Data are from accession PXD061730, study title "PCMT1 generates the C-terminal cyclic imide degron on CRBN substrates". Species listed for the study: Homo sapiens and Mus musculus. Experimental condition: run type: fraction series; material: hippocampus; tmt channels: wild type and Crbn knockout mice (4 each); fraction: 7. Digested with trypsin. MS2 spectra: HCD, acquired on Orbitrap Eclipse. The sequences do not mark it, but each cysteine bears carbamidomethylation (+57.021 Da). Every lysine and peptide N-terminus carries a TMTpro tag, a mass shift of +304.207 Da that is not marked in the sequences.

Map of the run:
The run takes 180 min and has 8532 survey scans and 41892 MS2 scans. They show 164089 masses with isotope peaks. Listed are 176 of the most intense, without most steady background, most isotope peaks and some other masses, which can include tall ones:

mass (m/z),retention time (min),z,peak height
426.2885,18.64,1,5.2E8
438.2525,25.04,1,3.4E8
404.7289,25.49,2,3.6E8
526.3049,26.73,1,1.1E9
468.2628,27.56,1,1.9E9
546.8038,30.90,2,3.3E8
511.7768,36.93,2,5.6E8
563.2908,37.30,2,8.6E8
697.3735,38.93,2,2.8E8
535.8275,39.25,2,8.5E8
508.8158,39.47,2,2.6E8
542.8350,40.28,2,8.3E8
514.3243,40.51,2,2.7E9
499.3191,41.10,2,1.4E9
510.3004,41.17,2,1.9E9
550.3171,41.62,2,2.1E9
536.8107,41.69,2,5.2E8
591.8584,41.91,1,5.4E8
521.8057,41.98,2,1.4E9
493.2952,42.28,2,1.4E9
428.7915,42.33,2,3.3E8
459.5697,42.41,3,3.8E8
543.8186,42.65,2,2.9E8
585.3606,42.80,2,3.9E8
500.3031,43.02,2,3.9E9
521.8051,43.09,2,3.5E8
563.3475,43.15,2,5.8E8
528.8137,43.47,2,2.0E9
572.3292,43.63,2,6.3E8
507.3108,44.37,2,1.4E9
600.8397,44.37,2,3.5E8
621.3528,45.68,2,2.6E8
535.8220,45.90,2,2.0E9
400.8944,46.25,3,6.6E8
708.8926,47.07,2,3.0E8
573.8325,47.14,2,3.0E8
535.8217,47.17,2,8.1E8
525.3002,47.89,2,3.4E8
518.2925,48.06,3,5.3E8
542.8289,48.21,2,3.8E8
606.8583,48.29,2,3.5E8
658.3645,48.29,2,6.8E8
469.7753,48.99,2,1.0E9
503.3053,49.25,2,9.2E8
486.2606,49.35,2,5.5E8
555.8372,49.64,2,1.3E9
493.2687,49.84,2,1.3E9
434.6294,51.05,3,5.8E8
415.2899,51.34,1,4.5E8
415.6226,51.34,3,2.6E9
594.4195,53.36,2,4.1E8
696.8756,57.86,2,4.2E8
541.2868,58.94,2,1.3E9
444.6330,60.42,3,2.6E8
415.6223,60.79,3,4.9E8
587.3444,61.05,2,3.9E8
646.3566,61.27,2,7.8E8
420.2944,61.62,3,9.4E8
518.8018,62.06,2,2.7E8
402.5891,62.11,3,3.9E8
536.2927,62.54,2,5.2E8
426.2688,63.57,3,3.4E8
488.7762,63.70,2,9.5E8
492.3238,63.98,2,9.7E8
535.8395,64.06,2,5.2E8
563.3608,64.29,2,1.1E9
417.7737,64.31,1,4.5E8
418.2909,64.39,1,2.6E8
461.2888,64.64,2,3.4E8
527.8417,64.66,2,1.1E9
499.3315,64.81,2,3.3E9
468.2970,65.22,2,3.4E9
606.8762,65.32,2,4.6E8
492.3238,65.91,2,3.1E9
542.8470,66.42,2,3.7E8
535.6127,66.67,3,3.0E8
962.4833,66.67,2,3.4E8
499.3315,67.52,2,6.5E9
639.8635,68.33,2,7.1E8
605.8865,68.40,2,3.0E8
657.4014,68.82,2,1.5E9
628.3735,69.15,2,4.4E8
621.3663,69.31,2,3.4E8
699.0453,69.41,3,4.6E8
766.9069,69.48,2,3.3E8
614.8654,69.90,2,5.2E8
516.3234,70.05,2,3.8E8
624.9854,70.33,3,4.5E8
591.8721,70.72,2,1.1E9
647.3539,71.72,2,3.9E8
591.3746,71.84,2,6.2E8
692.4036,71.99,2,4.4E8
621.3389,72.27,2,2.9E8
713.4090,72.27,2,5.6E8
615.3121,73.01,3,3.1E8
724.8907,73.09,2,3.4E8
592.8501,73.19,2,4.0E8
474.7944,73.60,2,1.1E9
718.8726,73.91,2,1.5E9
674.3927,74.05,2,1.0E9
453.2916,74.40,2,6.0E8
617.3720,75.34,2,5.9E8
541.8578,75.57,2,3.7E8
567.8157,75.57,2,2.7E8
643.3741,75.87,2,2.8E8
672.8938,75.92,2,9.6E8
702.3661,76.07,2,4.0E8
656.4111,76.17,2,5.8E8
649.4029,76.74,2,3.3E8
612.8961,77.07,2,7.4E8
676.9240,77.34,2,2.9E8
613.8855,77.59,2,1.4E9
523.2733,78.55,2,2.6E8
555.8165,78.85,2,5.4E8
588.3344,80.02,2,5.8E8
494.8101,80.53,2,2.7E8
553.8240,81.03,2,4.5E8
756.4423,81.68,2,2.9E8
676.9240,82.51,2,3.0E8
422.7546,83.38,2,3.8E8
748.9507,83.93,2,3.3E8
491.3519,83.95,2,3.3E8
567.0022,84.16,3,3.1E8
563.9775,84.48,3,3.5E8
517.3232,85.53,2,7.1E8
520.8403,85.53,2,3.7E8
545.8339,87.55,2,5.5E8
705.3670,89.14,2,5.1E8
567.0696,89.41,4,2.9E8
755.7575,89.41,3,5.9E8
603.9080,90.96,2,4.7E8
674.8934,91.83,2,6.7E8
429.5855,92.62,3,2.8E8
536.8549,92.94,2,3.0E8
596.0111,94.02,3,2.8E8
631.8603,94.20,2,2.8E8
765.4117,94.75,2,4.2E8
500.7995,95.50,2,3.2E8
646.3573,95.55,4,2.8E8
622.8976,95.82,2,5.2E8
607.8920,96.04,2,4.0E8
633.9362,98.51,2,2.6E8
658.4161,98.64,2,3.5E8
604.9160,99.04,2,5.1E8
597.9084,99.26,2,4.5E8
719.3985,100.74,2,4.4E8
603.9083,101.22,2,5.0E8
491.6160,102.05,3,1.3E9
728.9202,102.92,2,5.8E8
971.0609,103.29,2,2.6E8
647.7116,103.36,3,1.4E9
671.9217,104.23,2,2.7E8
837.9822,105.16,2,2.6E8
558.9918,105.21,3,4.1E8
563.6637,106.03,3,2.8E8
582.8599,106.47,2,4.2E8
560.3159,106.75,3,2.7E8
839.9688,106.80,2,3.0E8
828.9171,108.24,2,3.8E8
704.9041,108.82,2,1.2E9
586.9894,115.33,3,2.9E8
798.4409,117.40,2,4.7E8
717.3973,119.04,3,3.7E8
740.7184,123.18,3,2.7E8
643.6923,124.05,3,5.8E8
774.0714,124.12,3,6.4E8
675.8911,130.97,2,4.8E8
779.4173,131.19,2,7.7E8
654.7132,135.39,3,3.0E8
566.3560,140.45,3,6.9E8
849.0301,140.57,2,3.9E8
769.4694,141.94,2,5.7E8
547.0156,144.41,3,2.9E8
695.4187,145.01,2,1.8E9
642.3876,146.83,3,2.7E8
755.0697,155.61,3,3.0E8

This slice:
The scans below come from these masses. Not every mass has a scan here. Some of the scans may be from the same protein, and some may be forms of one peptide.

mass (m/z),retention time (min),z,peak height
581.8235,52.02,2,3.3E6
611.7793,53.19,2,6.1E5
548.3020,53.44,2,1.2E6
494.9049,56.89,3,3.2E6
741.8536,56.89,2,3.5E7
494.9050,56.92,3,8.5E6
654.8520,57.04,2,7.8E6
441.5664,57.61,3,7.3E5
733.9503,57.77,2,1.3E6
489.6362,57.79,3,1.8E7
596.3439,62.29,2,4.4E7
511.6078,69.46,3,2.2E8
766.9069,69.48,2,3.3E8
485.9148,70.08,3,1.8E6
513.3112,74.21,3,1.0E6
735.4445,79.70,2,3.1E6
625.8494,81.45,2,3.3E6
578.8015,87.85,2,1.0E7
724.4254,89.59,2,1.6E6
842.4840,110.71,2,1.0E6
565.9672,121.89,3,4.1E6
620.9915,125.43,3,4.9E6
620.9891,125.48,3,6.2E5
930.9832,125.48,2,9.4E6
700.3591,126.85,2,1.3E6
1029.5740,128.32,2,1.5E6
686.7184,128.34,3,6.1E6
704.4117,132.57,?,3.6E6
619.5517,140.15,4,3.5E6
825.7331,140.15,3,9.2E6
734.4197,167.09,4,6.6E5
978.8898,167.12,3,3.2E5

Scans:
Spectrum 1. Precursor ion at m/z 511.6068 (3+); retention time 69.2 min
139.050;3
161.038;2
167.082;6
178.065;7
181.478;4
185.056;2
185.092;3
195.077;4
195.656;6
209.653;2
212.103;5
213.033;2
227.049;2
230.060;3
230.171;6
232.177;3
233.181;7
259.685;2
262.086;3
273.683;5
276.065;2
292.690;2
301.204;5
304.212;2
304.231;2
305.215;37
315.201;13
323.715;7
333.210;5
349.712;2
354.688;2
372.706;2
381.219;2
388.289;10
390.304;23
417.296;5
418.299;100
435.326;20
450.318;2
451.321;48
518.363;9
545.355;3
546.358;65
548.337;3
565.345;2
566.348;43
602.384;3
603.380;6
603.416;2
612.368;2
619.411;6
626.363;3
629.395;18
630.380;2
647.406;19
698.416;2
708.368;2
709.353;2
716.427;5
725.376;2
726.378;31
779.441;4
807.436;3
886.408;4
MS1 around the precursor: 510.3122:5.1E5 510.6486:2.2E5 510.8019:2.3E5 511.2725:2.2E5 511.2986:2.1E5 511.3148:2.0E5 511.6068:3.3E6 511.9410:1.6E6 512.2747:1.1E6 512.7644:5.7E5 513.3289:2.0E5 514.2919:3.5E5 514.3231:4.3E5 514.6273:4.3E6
Annotated peaks: 262.086 internal-TC; 276.065 internal-CD; 305.215 intact tag; 354.688 y_3-H2O++; 390.304 a_1; 418.299 b_1; 451.321 y_1; 518.363 a_2; 546.358 b_2; 548.337 y_2-H2O; 566.348 y_2; 619.411 a_3; 629.395 b_3-H2O; 630.380 b_3-NH3; 647.406 b_3; 708.368 y_3-H2O; 709.353 y_3-NH3; 726.378 y_3; 779.441 a_4; 807.436 b_4; 886.408 y_4
Best candidate: LQTCCDK
Confidence in the match: confident, 99%
From: Albumin (Alb, P07724)

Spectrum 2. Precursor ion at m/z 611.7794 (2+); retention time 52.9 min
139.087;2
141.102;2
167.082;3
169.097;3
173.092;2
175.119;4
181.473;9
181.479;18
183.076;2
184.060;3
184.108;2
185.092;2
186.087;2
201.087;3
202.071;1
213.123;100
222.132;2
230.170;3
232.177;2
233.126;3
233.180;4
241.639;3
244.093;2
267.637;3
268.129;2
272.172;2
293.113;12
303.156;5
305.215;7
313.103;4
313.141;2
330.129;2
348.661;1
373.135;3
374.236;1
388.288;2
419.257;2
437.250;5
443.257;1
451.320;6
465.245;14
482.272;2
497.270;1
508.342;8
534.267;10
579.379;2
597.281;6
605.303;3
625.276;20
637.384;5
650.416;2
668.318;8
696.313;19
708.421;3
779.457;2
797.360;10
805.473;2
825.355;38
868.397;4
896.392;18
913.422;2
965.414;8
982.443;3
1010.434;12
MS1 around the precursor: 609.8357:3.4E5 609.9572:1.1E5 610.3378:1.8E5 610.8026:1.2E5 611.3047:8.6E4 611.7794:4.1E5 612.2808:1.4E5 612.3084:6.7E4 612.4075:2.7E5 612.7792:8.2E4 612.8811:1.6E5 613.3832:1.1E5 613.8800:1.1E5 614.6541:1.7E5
Annotated peaks: 173.092 internal-AE-CO; 183.076 internal-AE-H2O; 186.087 internal-AN; 201.087 internal-AE; 213.123 y_2; 305.215 intact tag; 437.250 a_1; 465.245 b_1; 597.281 a_2; 625.276 b_2; 668.318 a_3; 696.313 b_3; 797.360 a_4; 825.355 b_4; 868.397 a_5; 896.392 b_5; 982.443 a_6; 1010.434 b_6
Best candidate: CCAEANPP
Confidence in the match: probable, 95%
From: Albumin (Alb, P07724)

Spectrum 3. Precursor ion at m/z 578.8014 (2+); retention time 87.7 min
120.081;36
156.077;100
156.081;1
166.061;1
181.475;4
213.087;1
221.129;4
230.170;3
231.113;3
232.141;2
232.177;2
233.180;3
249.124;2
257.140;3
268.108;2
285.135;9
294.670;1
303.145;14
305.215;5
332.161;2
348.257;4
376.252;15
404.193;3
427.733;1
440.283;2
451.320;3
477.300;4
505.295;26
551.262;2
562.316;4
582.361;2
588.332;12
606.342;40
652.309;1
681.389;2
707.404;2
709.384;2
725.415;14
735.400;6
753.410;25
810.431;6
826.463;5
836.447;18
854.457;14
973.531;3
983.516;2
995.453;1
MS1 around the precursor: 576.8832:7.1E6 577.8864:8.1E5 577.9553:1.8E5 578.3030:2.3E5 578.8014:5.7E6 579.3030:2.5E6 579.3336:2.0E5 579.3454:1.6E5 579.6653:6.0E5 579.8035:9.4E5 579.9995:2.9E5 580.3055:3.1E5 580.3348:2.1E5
Annotated peaks: 120.081 immonium F; 156.077 y_1; 221.129 internal-TF-CO; 231.113 internal-TF-H2O; 249.124 internal-TF; 285.135 y_2-H2O; 303.145 y_2; 305.215 intact tag; 348.257 a_1; 376.252 b_1; 404.193 y_3; 477.300 a_2; 505.295 b_2; 551.262 y_4; 588.332 b_3-H2O; 606.342 b_3; 652.309 y_5; 725.415 a_4; 735.400 b_4-H2O; 753.410 b_4; 826.463 a_5; 836.447 b_5-H2O; 854.457 b_5; 983.516 b_6-H2O
Best candidate: AETFTFH
Confidence in the match: confident, 99%
From: Albumin (Alb, P07724)

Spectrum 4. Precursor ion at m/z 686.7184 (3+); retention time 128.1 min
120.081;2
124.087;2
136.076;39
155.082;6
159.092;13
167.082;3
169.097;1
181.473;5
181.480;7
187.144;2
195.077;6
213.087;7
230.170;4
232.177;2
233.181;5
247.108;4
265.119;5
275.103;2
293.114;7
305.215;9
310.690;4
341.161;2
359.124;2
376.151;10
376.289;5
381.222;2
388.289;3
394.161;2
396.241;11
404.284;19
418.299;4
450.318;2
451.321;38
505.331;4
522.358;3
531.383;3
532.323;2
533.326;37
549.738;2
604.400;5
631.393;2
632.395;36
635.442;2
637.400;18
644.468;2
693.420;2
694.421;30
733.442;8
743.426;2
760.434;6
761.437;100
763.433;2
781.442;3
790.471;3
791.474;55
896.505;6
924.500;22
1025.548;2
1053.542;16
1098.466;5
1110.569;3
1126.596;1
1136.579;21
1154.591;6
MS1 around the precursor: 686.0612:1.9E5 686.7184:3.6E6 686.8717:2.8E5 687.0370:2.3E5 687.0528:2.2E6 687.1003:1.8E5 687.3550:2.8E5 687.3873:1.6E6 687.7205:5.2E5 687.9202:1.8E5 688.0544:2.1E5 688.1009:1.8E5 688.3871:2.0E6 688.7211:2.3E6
Annotated peaks: 136.076 immonium Y; 155.082 internal-PG; 159.092 immonium W; 265.119 internal-EY-CO; 275.103 internal-EY-H2O; 293.114 internal-EY; 305.215 intact tag; 310.690 y_2-NH3++; 341.161 internal-PGW; 376.151 internal-YET-H2O; 376.289 a_1; 394.161 internal-YET; 396.241 y_4++; 404.284 b_1; 451.321 y_1; 505.331 a_2; 533.326 b_2; 604.400 a_3; 632.395 b_3; 637.400 y_2; 694.421 y_3; 733.442 a_4; 743.426 b_4-H2O; 761.437 b_4; 791.474 y_4; 896.505 a_5; 924.500 b_5; 1025.548 a_6; 1053.542 b_6; 1126.596 a_7; 1136.579 b_7-H2O; 1154.591 b_7
Best candidate: VEVEYETLPGWK
Confidence in the match: confident, 99%
From: Adenylosuccinate synthetase isozyme 1 (Adss1, P28650)

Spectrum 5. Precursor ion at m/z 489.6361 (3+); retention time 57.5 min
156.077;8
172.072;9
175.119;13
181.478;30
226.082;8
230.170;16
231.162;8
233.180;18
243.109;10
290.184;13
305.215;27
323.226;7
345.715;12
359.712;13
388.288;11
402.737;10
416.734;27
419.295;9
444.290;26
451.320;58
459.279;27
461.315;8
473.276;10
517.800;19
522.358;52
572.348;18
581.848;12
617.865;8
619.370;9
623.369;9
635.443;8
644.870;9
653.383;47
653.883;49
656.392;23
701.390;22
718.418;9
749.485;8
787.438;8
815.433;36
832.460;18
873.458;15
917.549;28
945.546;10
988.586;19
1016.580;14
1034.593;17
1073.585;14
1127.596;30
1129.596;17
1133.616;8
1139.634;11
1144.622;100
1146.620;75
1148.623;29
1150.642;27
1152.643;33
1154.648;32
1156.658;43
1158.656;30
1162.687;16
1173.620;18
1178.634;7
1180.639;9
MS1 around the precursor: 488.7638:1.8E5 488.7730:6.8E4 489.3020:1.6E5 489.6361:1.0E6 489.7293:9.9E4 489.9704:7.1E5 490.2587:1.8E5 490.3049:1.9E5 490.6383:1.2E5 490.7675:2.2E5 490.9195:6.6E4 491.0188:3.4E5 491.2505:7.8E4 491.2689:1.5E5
Annotated peaks: 231.162 b_1++; 305.215 intact tag; 359.712 b_3++; 416.734 b_4++; 451.320 y_1; 461.315 b_1; 473.276 b_5++; 522.358 y_2; 572.348 b_2-NH3; 635.443 y_3; 701.390 b_3-NH3; 718.418 b_3; 749.485 y_4; 815.433 b_4-NH3; 832.460 b_4; 917.549 a_5; 945.546 b_5; 988.586 a_6; 1016.580 b_6
Best candidate: RQENIAK
Confidence in the match: confident, 99%
From: Small integral membrane protein 15 (Smim15, Q3UTD9)

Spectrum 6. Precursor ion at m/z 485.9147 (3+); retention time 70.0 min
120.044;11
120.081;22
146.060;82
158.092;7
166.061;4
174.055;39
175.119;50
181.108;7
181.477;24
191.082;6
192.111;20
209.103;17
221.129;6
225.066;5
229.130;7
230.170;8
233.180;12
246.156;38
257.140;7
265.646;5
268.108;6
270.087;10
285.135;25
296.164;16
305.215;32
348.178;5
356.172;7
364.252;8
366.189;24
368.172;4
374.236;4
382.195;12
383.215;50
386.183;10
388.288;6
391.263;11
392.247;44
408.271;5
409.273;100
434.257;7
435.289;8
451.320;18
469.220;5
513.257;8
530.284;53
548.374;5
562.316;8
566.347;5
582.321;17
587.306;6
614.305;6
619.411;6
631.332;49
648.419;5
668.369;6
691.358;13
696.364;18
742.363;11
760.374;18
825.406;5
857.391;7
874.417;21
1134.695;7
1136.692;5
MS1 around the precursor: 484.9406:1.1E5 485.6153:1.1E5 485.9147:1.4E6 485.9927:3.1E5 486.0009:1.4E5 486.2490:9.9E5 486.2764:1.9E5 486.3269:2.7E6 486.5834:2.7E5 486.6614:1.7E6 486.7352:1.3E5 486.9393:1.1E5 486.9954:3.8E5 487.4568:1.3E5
Annotated peaks: 120.081 immonium F; 158.092 y_1-NH3; 175.119 y_1; 181.108 internal-HA-CO; 192.111 y_3++; 209.103 internal-HA; 229.130 y_2-NH3; 246.156 y_2; 257.140 internal-FH-CO; 265.646 y_4++; 285.135 internal-FH; 305.215 intact tag; 356.172 internal-FHA; 364.252 a_1; 366.189 y_3-NH3; 368.172 internal-TFH-H2O; 383.215 y_3; 386.183 internal-TFH; 392.247 b_1; 513.257 y_4-NH3; 530.284 y_4; 582.321 b_2; 614.305 y_5-NH3; 631.332 y_5; 668.369 a_3; 696.364 b_3; 742.363 y_6-H2O; 760.374 y_6; 825.406 b_4; 857.391 y_7-NH3; 874.417 y_7
Best candidate: SW[+3.9949]NETFHAR
Confidence in the match: probable, 90%
From: ATP synthase peripheral stalk subunit d, mitochondrial (Atp5pd, Q9DCX2)

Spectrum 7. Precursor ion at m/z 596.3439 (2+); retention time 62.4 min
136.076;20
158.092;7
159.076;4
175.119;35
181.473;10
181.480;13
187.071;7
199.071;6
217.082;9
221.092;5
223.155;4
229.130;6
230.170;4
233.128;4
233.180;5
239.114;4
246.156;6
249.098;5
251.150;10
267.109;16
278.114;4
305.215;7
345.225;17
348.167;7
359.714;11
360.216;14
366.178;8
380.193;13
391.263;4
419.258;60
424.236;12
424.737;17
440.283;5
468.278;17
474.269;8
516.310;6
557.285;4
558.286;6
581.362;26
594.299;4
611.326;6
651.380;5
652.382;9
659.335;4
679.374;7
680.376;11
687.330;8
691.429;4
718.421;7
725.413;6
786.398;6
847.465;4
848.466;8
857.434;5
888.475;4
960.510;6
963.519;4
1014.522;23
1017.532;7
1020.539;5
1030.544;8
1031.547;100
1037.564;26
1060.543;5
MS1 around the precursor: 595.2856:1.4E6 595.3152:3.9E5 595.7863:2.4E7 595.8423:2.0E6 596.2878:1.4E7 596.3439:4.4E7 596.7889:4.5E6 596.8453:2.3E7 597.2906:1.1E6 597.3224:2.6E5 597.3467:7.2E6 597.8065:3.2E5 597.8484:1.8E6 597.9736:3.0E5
Annotated peaks: 136.076 immonium Y; 158.092 y_1-NH3; 175.119 y_1; 229.130 y_2-NH3; 246.156 y_2; 305.215 intact tag; 345.225 y_3; 348.167 internal-HEV-H2O; 366.178 internal-HEV; 380.193 internal-LHE; 424.236 b_4++; 440.283 a_1; 468.278 b_1; 474.269 y_4; 581.362 b_2; 594.299 y_5-NH3; 611.326 y_5; 718.421 b_3; 847.465 b_4
Best candidate: YLHEVAR
Confidence in the match: confident, 99%
From: Albumin (Alb, P07724) (or a close relative)

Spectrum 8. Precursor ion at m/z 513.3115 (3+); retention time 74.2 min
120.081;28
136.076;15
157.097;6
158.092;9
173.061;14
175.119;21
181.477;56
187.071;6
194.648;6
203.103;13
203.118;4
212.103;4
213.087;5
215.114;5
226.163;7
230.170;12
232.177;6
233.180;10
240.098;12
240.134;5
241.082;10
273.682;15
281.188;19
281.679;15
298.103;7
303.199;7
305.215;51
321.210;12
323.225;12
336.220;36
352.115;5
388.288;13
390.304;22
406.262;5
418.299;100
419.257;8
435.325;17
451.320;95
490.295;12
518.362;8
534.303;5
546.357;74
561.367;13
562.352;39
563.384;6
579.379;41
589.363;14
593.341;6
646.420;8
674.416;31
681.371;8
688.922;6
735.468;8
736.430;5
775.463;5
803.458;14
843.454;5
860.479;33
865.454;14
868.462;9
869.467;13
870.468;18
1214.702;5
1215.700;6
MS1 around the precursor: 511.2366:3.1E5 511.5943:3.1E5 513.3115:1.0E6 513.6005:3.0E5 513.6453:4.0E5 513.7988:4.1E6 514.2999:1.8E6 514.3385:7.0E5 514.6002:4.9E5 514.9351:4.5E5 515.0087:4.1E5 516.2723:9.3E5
Annotated peaks: 157.097 internal-GV; 187.071 internal-EG; 226.163 y_1++; 281.679 y_2-NH3++; 305.215 intact tag; 390.304 a_1; 418.299 b_1; 451.320 y_1; 518.362 a_2; 546.357 b_2; 561.367 y_2-H2O; 562.352 y_2-NH3; 579.379 y_2; 646.420 a_3; 674.416 b_3; 735.468 y_4; 775.463 a_4; 803.458 b_4; 843.454 b_5-NH3; 860.479 b_5
Best candidate: LQQEGVQK
Confidence in the match: confident, 99%
From: Kinectin (Ktn1, Q61595)

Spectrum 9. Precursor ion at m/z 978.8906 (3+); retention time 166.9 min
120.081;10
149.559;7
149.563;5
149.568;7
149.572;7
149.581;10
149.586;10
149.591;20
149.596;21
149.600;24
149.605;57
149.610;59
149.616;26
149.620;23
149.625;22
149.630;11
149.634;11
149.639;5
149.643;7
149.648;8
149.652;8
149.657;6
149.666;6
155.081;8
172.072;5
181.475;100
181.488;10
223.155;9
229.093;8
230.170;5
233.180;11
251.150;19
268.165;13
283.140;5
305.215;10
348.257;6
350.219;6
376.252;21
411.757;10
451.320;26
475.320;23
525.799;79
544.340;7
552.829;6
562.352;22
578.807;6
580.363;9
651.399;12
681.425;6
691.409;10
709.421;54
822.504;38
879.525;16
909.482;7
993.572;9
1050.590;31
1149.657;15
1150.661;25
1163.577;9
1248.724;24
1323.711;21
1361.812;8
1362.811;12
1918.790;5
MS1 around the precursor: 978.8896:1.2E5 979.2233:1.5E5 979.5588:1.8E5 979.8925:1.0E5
Annotated peaks: 120.081 immonium F; 229.093 internal-GNG; 268.165 internal-LPG; 305.215 intact tag; 348.257 a_1; 350.219 internal-VIH; 376.252 b_1; 451.320 y_1; 475.320 b_2; 544.340 b_3-H2O; 562.352 b_3; 580.363 y_2; 651.399 y_3; 681.425 a_4; 691.409 b_4-H2O; 709.421 b_4; 822.504 b_5; 879.525 b_6; 909.482 y_5; 993.572 b_7; 1050.590 b_8; 1149.657 b_9; 1248.724 b_10; 1323.711 y_9; 1361.812 b_11; 1362.811 b_11 isotope
Best candidate: AVSFIGNGVVIHLPGLFEEAEK
Confidence in the match: confident, 99%
From: Adenylosuccinate synthetase isozyme 1 (Adss1, P28650)

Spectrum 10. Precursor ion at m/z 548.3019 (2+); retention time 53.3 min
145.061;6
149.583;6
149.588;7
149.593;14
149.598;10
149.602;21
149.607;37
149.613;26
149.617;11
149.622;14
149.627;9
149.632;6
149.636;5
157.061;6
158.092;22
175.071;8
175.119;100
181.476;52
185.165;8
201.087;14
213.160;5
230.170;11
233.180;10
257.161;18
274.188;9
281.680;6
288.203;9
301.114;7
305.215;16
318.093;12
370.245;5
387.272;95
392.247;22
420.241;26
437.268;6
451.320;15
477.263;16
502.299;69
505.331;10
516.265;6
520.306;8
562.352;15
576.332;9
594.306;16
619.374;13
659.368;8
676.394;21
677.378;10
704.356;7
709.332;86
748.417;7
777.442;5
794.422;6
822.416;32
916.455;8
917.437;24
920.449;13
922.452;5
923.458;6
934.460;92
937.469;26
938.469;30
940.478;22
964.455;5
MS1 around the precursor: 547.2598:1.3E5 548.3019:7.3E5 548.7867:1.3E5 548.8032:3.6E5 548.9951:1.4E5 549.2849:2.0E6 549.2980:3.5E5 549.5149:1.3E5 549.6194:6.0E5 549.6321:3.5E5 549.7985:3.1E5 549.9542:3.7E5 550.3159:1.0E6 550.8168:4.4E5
Annotated peaks: 158.092 y_1-NH3; 175.119 y_1; 257.161 y_2-NH3; 274.188 y_2; 305.215 intact tag; 318.093 internal-SDD; 370.245 y_3-NH3; 387.272 y_3; 392.247 b_1; 502.299 y_4; 594.306 b_3; 704.356 y_6; 709.332 b_4; 794.422 a_5; 822.416 b_5
Best candidate: SSDDLVR
Confidence in the match: confident, 98%
From: Coagulation factor X (F10, O88947)

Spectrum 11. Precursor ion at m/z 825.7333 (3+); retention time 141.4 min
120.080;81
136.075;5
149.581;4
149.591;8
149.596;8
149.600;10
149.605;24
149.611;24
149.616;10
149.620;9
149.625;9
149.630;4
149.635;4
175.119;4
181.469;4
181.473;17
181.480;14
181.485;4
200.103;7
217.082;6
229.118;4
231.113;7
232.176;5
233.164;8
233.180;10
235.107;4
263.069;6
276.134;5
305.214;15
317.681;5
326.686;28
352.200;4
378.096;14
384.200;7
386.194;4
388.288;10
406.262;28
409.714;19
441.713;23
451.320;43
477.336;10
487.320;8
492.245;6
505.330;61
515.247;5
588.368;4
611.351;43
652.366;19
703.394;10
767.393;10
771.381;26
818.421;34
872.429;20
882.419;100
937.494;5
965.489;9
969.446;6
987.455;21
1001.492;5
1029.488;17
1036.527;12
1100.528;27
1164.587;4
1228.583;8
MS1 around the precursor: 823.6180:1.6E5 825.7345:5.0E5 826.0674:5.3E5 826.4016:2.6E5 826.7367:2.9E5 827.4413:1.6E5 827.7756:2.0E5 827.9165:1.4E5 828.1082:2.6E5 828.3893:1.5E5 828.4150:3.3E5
Annotated peaks: 120.080 immonium F; 200.103 internal-AQ; 217.082 internal-DT; 229.118 internal-LD; 263.069 internal-M[+15.9949]D; 276.134 internal-QF; 305.214 intact tag; 378.096 internal-M[+15.9949]DD; 386.194 y_3++; 406.262 b_1; 451.320 y_1; 477.336 a_2; 487.320 b_2-H2O; 505.330 b_2; 588.368 b_3-CH4SO; 611.351 y_2; 652.366 b_3; 703.394 b_4-CH4SO; 767.393 b_4; 771.381 y_3; 818.421 b_5-CH4SO; 872.429 y_4; 882.419 b_5; 965.489 b_6-CH4SO; 969.446 y_5-H2O; 987.455 y_5; 1001.492 a_6; 1029.488 b_6; 1036.527 b_7-CH4SO; 1100.528 b_7; 1164.587 b_8-CH4SO; 1228.583 b_8
Best candidate: TVM[+15.9949]DDFAQFLDTCCK
Confidence in the match: confident, 99%
From: Albumin (Alb, P07724)

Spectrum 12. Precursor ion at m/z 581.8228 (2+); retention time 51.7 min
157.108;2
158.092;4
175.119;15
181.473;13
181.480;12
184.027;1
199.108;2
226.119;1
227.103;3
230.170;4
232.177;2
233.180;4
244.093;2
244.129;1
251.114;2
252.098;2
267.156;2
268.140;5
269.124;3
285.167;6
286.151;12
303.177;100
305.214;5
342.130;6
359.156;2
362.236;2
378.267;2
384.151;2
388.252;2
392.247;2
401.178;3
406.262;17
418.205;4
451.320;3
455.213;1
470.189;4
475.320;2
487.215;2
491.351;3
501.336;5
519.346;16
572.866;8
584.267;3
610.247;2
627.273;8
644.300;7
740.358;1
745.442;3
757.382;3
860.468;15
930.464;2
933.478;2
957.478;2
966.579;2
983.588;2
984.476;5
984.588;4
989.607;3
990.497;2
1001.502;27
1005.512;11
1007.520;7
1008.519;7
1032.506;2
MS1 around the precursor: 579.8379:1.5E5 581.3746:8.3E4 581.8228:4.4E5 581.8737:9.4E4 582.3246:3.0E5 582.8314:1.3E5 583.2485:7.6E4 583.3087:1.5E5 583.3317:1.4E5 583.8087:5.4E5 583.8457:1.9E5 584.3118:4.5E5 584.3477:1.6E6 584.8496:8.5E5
Annotated peaks: 157.108 y_1-H2O; 158.092 y_1-NH3; 175.119 y_1; 199.108 internal-PE-CO; 227.103 internal-PE; 244.093 internal-DQ; 285.167 y_2-H2O; 286.151 y_2-NH3; 303.177 y_2; 305.214 intact tag; 342.130 internal-PED; 378.267 a_1; 401.178 y_3-NH3; 406.262 b_1; 418.205 y_3; 455.213 internal-LPED; 470.189 internal-PEDQ; 491.351 a_2; 501.336 b_2-H2O; 519.346 b_2; 627.273 y_5-NH3; 644.300 y_5; 740.358 y_6-NH3; 745.442 b_4; 757.382 y_6; 860.468 b_5
Best candidate: TLPEDQR
Confidence in the match: confident, 98%
From: Albumin (Alb, P07724)

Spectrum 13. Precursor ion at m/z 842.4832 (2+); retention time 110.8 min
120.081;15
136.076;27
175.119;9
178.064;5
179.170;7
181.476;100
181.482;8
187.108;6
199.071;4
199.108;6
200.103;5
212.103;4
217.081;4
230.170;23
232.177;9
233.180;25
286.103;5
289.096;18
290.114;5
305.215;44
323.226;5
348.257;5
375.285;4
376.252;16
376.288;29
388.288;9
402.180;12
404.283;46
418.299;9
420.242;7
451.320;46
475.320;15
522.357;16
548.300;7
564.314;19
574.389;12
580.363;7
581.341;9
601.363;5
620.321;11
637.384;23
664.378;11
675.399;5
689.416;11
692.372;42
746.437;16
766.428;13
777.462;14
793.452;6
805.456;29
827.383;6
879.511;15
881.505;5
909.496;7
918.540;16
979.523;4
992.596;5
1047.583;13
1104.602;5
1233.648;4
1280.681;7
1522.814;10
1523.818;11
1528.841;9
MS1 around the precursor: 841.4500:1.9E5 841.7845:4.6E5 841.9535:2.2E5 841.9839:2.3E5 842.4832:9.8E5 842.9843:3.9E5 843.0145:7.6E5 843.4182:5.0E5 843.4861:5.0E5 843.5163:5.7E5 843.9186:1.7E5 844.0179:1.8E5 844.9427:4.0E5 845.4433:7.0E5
Annotated peaks: 305.215 intact tag; 376.288 a_1; 402.180 internal-CQI; 404.283 b_1; 451.320 y_1; 564.314 b_2; 580.363 y_2; 637.384 y_3; 664.378 a_3; 692.372 b_3; 766.428 y_4; 777.462 a_4; 805.456 b_4; 879.511 y_5; 918.540 b_5; 992.596 y_6; 1047.583 b_6; 1104.602 b_7; 1233.648 b_8; 1280.681 y_8
Best candidate: VCQILEGEK
Confidence in the match: confident, 99%
From: Insulin receptor (Insr, P15208)

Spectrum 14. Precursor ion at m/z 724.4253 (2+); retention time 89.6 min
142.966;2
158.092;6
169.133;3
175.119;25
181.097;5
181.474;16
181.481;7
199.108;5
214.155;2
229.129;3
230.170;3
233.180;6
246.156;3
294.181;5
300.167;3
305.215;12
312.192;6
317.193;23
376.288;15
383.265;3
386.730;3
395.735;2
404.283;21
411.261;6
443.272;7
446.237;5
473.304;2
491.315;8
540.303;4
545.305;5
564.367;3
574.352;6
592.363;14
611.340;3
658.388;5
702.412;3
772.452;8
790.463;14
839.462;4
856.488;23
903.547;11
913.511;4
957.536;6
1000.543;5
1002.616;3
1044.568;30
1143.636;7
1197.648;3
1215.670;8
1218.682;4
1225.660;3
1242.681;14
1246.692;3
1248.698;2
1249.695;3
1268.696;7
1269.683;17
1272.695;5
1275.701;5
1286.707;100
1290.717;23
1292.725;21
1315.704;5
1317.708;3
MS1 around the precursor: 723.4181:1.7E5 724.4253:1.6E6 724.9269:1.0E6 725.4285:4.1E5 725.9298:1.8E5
Annotated peaks: 158.092 y_1-NH3; 175.119 y_1; 181.097 internal-TP-H2O; 199.108 internal-TP; 229.129 y_2-NH3; 246.156 y_2; 294.181 internal-PTL-H2O; 300.167 y_3-NH3; 305.215 intact tag; 312.192 internal-PTL; 317.193 y_3; 376.288 a_1; 404.283 b_1; 411.261 internal-PTLV; 446.237 y_4; 473.304 b_2-H2O; 491.315 b_2; 540.303 internal-PTLVE; 545.305 y_5; 564.367 a_3; 574.352 b_3-H2O; 592.363 b_3; 611.340 internal-PTLVEA; 658.388 y_6; 772.452 b_5-H2O; 790.463 b_5; 839.462 y_8-NH3; 856.488 y_8; 903.547 b_6; 957.536 y_9; 1002.616 b_7; 1044.568 y_10
Best candidate: VSTPTLVEAAR
Confidence in the match: confident, 99%
From: Albumin (Alb, P07724)

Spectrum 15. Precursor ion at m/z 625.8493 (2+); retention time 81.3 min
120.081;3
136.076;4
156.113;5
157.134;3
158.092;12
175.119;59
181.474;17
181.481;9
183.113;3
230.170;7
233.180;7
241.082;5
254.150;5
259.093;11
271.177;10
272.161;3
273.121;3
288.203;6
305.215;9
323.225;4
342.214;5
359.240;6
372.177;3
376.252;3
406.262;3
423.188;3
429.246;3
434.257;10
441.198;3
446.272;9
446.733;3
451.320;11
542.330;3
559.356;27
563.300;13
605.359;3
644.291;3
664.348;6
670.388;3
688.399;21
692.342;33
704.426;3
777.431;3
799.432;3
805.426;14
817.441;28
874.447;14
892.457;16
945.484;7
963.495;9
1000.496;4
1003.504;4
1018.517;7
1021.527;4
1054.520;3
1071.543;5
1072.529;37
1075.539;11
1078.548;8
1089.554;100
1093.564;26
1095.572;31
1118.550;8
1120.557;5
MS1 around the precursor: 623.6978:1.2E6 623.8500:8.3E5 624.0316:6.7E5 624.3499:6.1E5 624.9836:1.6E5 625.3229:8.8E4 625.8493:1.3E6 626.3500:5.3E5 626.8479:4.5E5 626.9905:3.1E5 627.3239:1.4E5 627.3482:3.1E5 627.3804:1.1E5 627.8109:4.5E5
Annotated peaks: 158.092 y_1-NH3; 175.119 y_1; 241.082 internal-EE-H2O; 254.150 internal-LSA-H2O; 259.093 internal-EE; 271.177 y_2-NH3; 272.161 internal-LSA; 288.203 y_2; 305.215 intact tag; 342.214 y_3-NH3; 359.240 y_3; 372.177 internal-EEL; 406.262 a_1; 429.246 y_4-NH3; 434.257 b_1; 446.272 y_4; 542.330 y_5-NH3; 559.356 y_5; 563.300 b_2; 664.348 a_3; 670.388 y_6-H2O; 688.399 y_6; 692.342 b_3; 777.431 a_4; 799.432 y_7-H2O; 805.426 b_4; 817.441 y_7; 874.447 b_5-H2O; 892.457 b_5; 945.484 b_6-H2O; 963.495 b_6
Best candidate: EEELSAIR
Confidence in the match: possible, 60%
Next best: EEELSALR (possible, 40%)
These differ only by I and L, which have the same mass.
From: Kinectin (Ktn1, Q61595) (or a close relative)

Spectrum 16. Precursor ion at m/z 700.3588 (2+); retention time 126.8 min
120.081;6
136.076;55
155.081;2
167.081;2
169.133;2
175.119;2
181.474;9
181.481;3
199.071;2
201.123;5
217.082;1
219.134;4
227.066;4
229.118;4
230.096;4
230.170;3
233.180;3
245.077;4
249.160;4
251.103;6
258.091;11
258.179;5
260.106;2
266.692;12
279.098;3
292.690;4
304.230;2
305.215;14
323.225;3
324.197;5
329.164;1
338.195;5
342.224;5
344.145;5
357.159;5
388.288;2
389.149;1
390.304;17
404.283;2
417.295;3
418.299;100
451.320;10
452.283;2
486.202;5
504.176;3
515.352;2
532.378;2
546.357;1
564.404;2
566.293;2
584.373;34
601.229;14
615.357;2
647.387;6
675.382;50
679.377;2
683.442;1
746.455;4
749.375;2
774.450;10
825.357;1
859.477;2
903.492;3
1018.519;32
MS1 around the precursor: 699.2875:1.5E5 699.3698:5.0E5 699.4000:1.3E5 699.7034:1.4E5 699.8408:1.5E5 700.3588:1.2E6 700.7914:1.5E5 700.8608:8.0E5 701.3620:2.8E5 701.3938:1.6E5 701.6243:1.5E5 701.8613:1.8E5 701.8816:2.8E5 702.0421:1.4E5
Annotated peaks: 136.076 immonium Y; 201.123 y_2-H2O; 217.082 internal-ED-CO; 219.134 y_2; 227.066 internal-ED-H2O; 229.118 internal-VE; 230.096 internal-PC-CO; 245.077 internal-ED; 251.103 internal-DY-CO; 258.091 internal-PC; 260.106 internal-CV; 279.098 internal-DY; 305.215 intact tag; 344.145 internal-VED; 357.159 internal-PCV; 389.149 internal-CVE; 390.304 a_1; 418.299 b_1; 486.202 internal-PCVE; 504.176 internal-CVED; 515.352 b_2; 601.229 internal-PCVED; 647.387 a_3; 675.382 b_3; 746.455 a_4; 774.450 b_4; 903.492 b_5; 1018.519 b_6
Best candidate: LPCVEDYLS
Confidence in the match: confident, 99%
From: Albumin (Alb, P07724)

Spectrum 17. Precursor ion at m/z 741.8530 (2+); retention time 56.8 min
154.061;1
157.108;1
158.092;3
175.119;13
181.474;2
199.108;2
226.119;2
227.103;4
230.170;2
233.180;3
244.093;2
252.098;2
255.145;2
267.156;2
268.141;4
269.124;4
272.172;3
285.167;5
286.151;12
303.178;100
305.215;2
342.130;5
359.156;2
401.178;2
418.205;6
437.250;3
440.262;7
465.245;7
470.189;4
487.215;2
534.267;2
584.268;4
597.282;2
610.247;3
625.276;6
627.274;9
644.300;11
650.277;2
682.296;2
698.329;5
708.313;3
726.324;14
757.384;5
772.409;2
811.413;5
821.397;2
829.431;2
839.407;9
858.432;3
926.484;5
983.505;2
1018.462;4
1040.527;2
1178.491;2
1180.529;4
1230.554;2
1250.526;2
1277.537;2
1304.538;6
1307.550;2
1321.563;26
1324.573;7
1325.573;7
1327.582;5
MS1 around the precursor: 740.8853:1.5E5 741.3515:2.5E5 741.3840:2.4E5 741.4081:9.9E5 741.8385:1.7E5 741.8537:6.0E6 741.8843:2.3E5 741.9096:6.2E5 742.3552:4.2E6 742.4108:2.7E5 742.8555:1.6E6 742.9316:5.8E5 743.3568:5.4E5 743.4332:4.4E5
Compared with scan 12, this peptide measures about 320.06 Da heavier. The peaks in common include scan 12's y_1, y_2, y_3, y_5 and y_6. Shifted by that mass: that scan's b_1 to 726.324 (b_3 here), b_2 to 839.407 (b_4 here), b_5 to 1180.529 (b_7 here).
Annotated peaks: 157.108 y_1-H2O; 158.092 y_1-NH3; 175.119 y_1; 199.108 internal-PE-CO; 227.103 internal-PE; 244.093 internal-DQ; 285.167 y_2-H2O; 286.151 y_2-NH3; 303.178 y_2; 305.215 intact tag; 342.130 internal-PED; 401.178 y_3-NH3; 418.205 y_3; 437.250 a_1; 465.245 b_1; 470.189 internal-PEDQ; 597.282 a_2; 625.276 b_2; 627.274 y_5-NH3; 644.300 y_5; 698.329 a_3; 708.313 b_3-H2O; 726.324 b_3; 757.384 y_6; 811.413 a_4; 821.397 b_4-H2O; 839.407 b_4; 858.432 y_7; 1018.462 y_8; 1180.529 b_7
Best candidate: CCTLPEDQR
Confidence in the match: confident, 99%
From: Albumin (Alb, P07724)

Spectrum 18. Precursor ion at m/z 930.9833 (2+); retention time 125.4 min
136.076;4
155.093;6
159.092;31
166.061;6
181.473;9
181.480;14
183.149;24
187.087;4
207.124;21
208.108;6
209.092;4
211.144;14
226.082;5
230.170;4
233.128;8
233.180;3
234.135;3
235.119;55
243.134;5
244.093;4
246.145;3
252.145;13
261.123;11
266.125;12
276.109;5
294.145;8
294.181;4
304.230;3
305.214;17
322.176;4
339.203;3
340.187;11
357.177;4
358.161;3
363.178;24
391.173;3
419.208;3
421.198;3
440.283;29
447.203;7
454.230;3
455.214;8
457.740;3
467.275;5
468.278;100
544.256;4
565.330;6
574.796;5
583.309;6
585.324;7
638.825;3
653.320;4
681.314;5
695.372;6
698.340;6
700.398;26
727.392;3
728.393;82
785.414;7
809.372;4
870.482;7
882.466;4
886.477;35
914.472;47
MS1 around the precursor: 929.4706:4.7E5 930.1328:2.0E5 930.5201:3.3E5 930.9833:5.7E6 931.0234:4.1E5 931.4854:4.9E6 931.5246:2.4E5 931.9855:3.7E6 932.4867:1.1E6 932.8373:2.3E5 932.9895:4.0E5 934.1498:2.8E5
Annotated peaks: 136.076 immonium Y; 159.092 immonium W; 183.149 internal-PI-CO; 207.124 internal-PH-CO; 211.144 internal-PI; 226.082 internal-EN-H2O; 233.128 internal-PY-CO; 235.119 internal-PH; 243.134 internal-IE; 244.093 internal-EN; 246.145 y_2; 261.123 internal-PY; 266.125 internal-HQ; 305.214 intact tag; 322.176 internal-PIE-H2O; 339.203 internal-QPI; 340.187 internal-PIE; 357.177 y_3-H2O; 358.161 y_3-NH3; 363.178 internal-PHQ; 421.198 internal-WPH; 440.283 a_1; 447.203 internal-PYW; 454.230 internal-PIEN; 468.278 b_1; 544.256 internal-PYWP; 565.330 b_2; 574.796 b_6++; 585.324 y_5; 638.825 b_7++; 681.314 internal-PYWPH; 695.372 y_6-H2O; 700.398 a_3; 728.393 b_3; 809.372 internal-PYWPHQ; 886.477 a_4; 914.472 b_4
Best candidate: YPYWPHQPIENL
Confidence in the match: confident, 99%
From: ATP synthase peripheral stalk subunit d, mitochondrial (Atp5pd, Q9DCX2)

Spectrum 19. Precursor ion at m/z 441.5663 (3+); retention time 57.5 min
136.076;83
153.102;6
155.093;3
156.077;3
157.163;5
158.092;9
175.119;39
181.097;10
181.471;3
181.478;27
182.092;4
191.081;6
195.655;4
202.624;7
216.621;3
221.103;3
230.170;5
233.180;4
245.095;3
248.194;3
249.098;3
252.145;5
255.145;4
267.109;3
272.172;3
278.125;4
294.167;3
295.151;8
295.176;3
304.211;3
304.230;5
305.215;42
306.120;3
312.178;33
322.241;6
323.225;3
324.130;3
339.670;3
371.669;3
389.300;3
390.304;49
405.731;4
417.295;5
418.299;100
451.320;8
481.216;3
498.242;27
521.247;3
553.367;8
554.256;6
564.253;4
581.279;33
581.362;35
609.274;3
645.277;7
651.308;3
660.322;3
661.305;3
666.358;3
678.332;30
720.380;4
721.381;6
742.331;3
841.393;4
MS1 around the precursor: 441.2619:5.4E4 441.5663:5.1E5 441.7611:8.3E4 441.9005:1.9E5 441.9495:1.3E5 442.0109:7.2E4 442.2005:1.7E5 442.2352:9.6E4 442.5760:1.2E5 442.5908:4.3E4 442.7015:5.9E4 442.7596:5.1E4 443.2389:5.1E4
Annotated peaks: 136.076 immonium Y; 158.092 y_1-NH3; 175.119 y_1; 245.095 internal-PM[+15.9949]; 249.098 internal-EH-H2O; 267.109 internal-EH; 294.167 y_2-H2O; 295.151 y_2-NH3; 305.215 intact tag; 306.120 internal-GEH-H2O; 312.178 y_2; 324.130 internal-GEH; 339.670 y_6-CH4SO++; 371.669 y_6++; 390.304 a_1; 418.299 b_1; 481.216 y_4-NH3; 498.242 y_4; 553.367 a_2; 581.279 y_5-CH4SO; 581.362 b_2; 645.277 y_5; 678.332 y_6-CH4SO; 742.331 y_6; 841.393 y_7-CH4SO
Best candidate: IYPM[+15.9949]GEHR
Confidence in the match: confident, 99%
From: Secretogranin-1 (Chgb, P16014)

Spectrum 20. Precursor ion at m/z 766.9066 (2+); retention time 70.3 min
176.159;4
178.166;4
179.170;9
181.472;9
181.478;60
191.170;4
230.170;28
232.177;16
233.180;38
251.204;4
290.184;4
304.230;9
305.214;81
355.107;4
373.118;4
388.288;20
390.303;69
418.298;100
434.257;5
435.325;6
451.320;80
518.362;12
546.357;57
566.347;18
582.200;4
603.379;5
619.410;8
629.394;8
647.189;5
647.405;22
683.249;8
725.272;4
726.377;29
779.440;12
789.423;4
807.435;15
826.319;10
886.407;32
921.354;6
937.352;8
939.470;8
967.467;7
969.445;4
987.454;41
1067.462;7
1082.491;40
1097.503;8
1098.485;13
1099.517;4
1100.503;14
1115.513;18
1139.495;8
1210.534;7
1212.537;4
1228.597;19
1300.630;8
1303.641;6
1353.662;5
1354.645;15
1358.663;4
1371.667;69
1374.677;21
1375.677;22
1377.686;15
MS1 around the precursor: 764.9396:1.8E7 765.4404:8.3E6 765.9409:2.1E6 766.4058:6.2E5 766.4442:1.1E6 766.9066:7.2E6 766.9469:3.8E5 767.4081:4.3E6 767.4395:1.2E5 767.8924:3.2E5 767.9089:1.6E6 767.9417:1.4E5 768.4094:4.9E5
The same neutral mass as scan 1, at another charge. The peaks in common include that scan's b_1, b_2, b_3, b_4, y_1, y_2, y_3 and y_4.
Annotated peaks: 305.214 intact tag; 390.303 a_1; 418.298 b_1; 451.320 y_1; 518.362 a_2; 546.357 b_2; 566.347 y_2; 619.410 a_3; 629.394 b_3-H2O; 647.405 b_3; 726.377 y_3; 779.440 a_4; 789.423 b_4-H2O; 807.435 b_4; 886.407 y_4; 939.470 a_5; 967.467 b_5; 969.445 y_5-H2O; 987.454 y_5; 1082.491 b_6; 1097.503 y_6-H2O; 1098.485 y_6-NH3; 1115.513 y_6
Best candidate: LQTCCDK
Confidence in the match: confident, 99%
From: Albumin (Alb, P07724)

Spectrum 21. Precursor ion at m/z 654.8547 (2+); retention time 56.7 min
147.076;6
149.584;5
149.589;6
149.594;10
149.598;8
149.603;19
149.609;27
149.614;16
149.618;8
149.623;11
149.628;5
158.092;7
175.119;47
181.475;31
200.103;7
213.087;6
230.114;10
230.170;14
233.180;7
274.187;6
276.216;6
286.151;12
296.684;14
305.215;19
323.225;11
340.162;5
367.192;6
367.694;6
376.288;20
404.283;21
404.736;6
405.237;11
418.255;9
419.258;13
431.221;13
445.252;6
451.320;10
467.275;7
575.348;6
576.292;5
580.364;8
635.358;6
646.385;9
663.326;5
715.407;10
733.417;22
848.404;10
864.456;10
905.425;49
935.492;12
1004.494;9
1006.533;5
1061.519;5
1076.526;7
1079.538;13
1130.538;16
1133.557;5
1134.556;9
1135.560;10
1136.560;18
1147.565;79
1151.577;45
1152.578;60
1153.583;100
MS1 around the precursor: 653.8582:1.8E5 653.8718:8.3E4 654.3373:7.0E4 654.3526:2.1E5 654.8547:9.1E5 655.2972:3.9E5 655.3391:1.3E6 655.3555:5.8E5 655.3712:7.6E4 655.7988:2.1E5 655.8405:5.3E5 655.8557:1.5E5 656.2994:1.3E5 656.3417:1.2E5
Annotated peaks: 158.092 y_1-NH3; 175.119 y_1; 286.151 y_2-NH3; 305.215 intact tag; 376.288 a_1; 404.283 b_1; 445.252 y_4; 575.348 b_4; 576.292 y_5; 646.385 b_5; 663.326 y_6; 715.407 b_6-H2O; 733.417 b_6; 848.404 y_9; 864.456 b_7; 905.425 y_10; 935.492 b_8; 1006.533 b_9
Best candidate: VGGGASMAAQR
Confidence in the match: confident, 99%
From: Semaphorin-4A (Sema4a, Q62178)

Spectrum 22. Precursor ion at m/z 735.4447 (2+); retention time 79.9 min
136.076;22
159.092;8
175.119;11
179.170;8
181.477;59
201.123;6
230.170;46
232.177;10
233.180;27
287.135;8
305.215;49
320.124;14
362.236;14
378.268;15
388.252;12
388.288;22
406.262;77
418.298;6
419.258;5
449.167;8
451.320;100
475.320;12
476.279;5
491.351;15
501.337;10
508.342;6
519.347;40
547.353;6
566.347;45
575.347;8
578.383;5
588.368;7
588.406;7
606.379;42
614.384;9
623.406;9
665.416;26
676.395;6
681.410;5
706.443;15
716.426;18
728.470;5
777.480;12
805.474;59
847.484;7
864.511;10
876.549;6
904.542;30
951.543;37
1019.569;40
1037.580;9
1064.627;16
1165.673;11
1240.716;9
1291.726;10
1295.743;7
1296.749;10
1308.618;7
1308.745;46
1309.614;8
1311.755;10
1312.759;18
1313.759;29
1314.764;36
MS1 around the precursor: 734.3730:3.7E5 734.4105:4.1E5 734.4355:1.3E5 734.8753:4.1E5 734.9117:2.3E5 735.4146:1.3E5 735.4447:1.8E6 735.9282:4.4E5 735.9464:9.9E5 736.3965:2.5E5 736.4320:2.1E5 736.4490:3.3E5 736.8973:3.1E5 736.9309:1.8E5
Annotated peaks: 305.215 intact tag; 419.258 b_1; 451.320 y_1; 476.279 b_2; 547.353 a_3; 575.347 b_3; 676.395 b_4; 681.410 y_3; 1019.569 b_7
Best candidate: NGVTLTEK
Confidence in the match: likely, 75%
Next best: other (unlikely, 25%)
From: Secretogranin-1 (Chgb, P16014), if the peptide is right

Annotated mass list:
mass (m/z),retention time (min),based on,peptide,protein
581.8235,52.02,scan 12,TLPEDQR,Alb
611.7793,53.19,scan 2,CCAEANPP,Alb
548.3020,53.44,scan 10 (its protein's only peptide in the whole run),SSDDLVR,F10 (rests on one peptide)
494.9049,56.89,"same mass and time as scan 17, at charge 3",CCTLPEDQR,Alb
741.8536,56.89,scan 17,CCTLPEDQR,Alb
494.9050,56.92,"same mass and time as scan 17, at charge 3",CCTLPEDQR,Alb
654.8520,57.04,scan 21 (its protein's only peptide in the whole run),VGGGASMAAQR,Sema4a (rests on one peptide)
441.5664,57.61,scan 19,IYPM[+15.9949]GEHR,Chgb
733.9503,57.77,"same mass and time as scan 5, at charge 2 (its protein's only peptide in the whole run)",RQENIAK,Smim15 (rests on one peptide)
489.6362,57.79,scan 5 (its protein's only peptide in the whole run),RQENIAK,Smim15 (rests on one peptide)
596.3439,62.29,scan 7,YLHEVAR,Alb (or a close relative)
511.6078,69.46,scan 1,LQTCCDK,Alb
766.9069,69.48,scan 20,LQTCCDK,Alb
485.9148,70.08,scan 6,SW[+3.9949]NETFHAR,Atp5pd
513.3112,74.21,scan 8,LQQEGVQK,Ktn1
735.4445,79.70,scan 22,NGVTLTEK (uncertain),"Chgb, if the peptide is right"
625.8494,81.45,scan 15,EEELSAIR (I or L uncertain),Ktn1 (or a close relative)
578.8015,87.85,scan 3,AETFTFH,Alb
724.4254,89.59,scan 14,VSTPTLVEAAR,Alb
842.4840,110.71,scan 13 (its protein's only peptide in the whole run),VCQILEGEK,Insr (rests on one peptide)
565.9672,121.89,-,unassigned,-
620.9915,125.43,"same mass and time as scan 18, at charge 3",YPYWPHQPIENL,Atp5pd
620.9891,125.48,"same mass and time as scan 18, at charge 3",YPYWPHQPIENL,Atp5pd
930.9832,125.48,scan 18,YPYWPHQPIENL,Atp5pd
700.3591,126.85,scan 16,LPCVEDYLS,Alb
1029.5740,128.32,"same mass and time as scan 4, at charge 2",VEVEYETLPGWK,Adss1
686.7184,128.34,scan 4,VEVEYETLPGWK,Adss1
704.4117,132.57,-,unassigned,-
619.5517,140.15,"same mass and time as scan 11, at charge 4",TVM[+15.9949]DDFAQFLDTCCK,Alb
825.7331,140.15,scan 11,TVM[+15.9949]DDFAQFLDTCCK,Alb
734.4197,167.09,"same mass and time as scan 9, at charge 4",AVSFIGNGVVIHLPGLFEEAEK,Adss1
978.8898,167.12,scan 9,AVSFIGNGVVIHLPGLFEEAEK,Adss1

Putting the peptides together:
- Scans 1, 2, 3, 7, 11, 12, 14, 16, 17 and 20: 9 peptides of Albumin (Alb, P07724). These scans cover residues 162-168, 299-305, 384-391, 442-452, 461-478, 528-534 and 570-584 of its 608 residues. 1 of the peptides could also come from a close relative.
- Scans 4 and 9: 2 peptides of Adenylosuccinate synthetase isozyme 1 (Adss1, P28650). These scans cover residues 94-115 and 399-410 of its 457 residues.
- Scans 6 and 18: 2 peptides of ATP synthase peripheral stalk subunit d, mitochondrial (Atp5pd, Q9DCX2). These scans cover residues 33-41 and 150-161 of its 161 residues.
- Scans 8 and 15: 2 peptides of Kinectin (Ktn1, Q61595). These scans cover residues 472-479 and 765-772 of its 1327 residues. 1 of the peptides could also come from a close relative.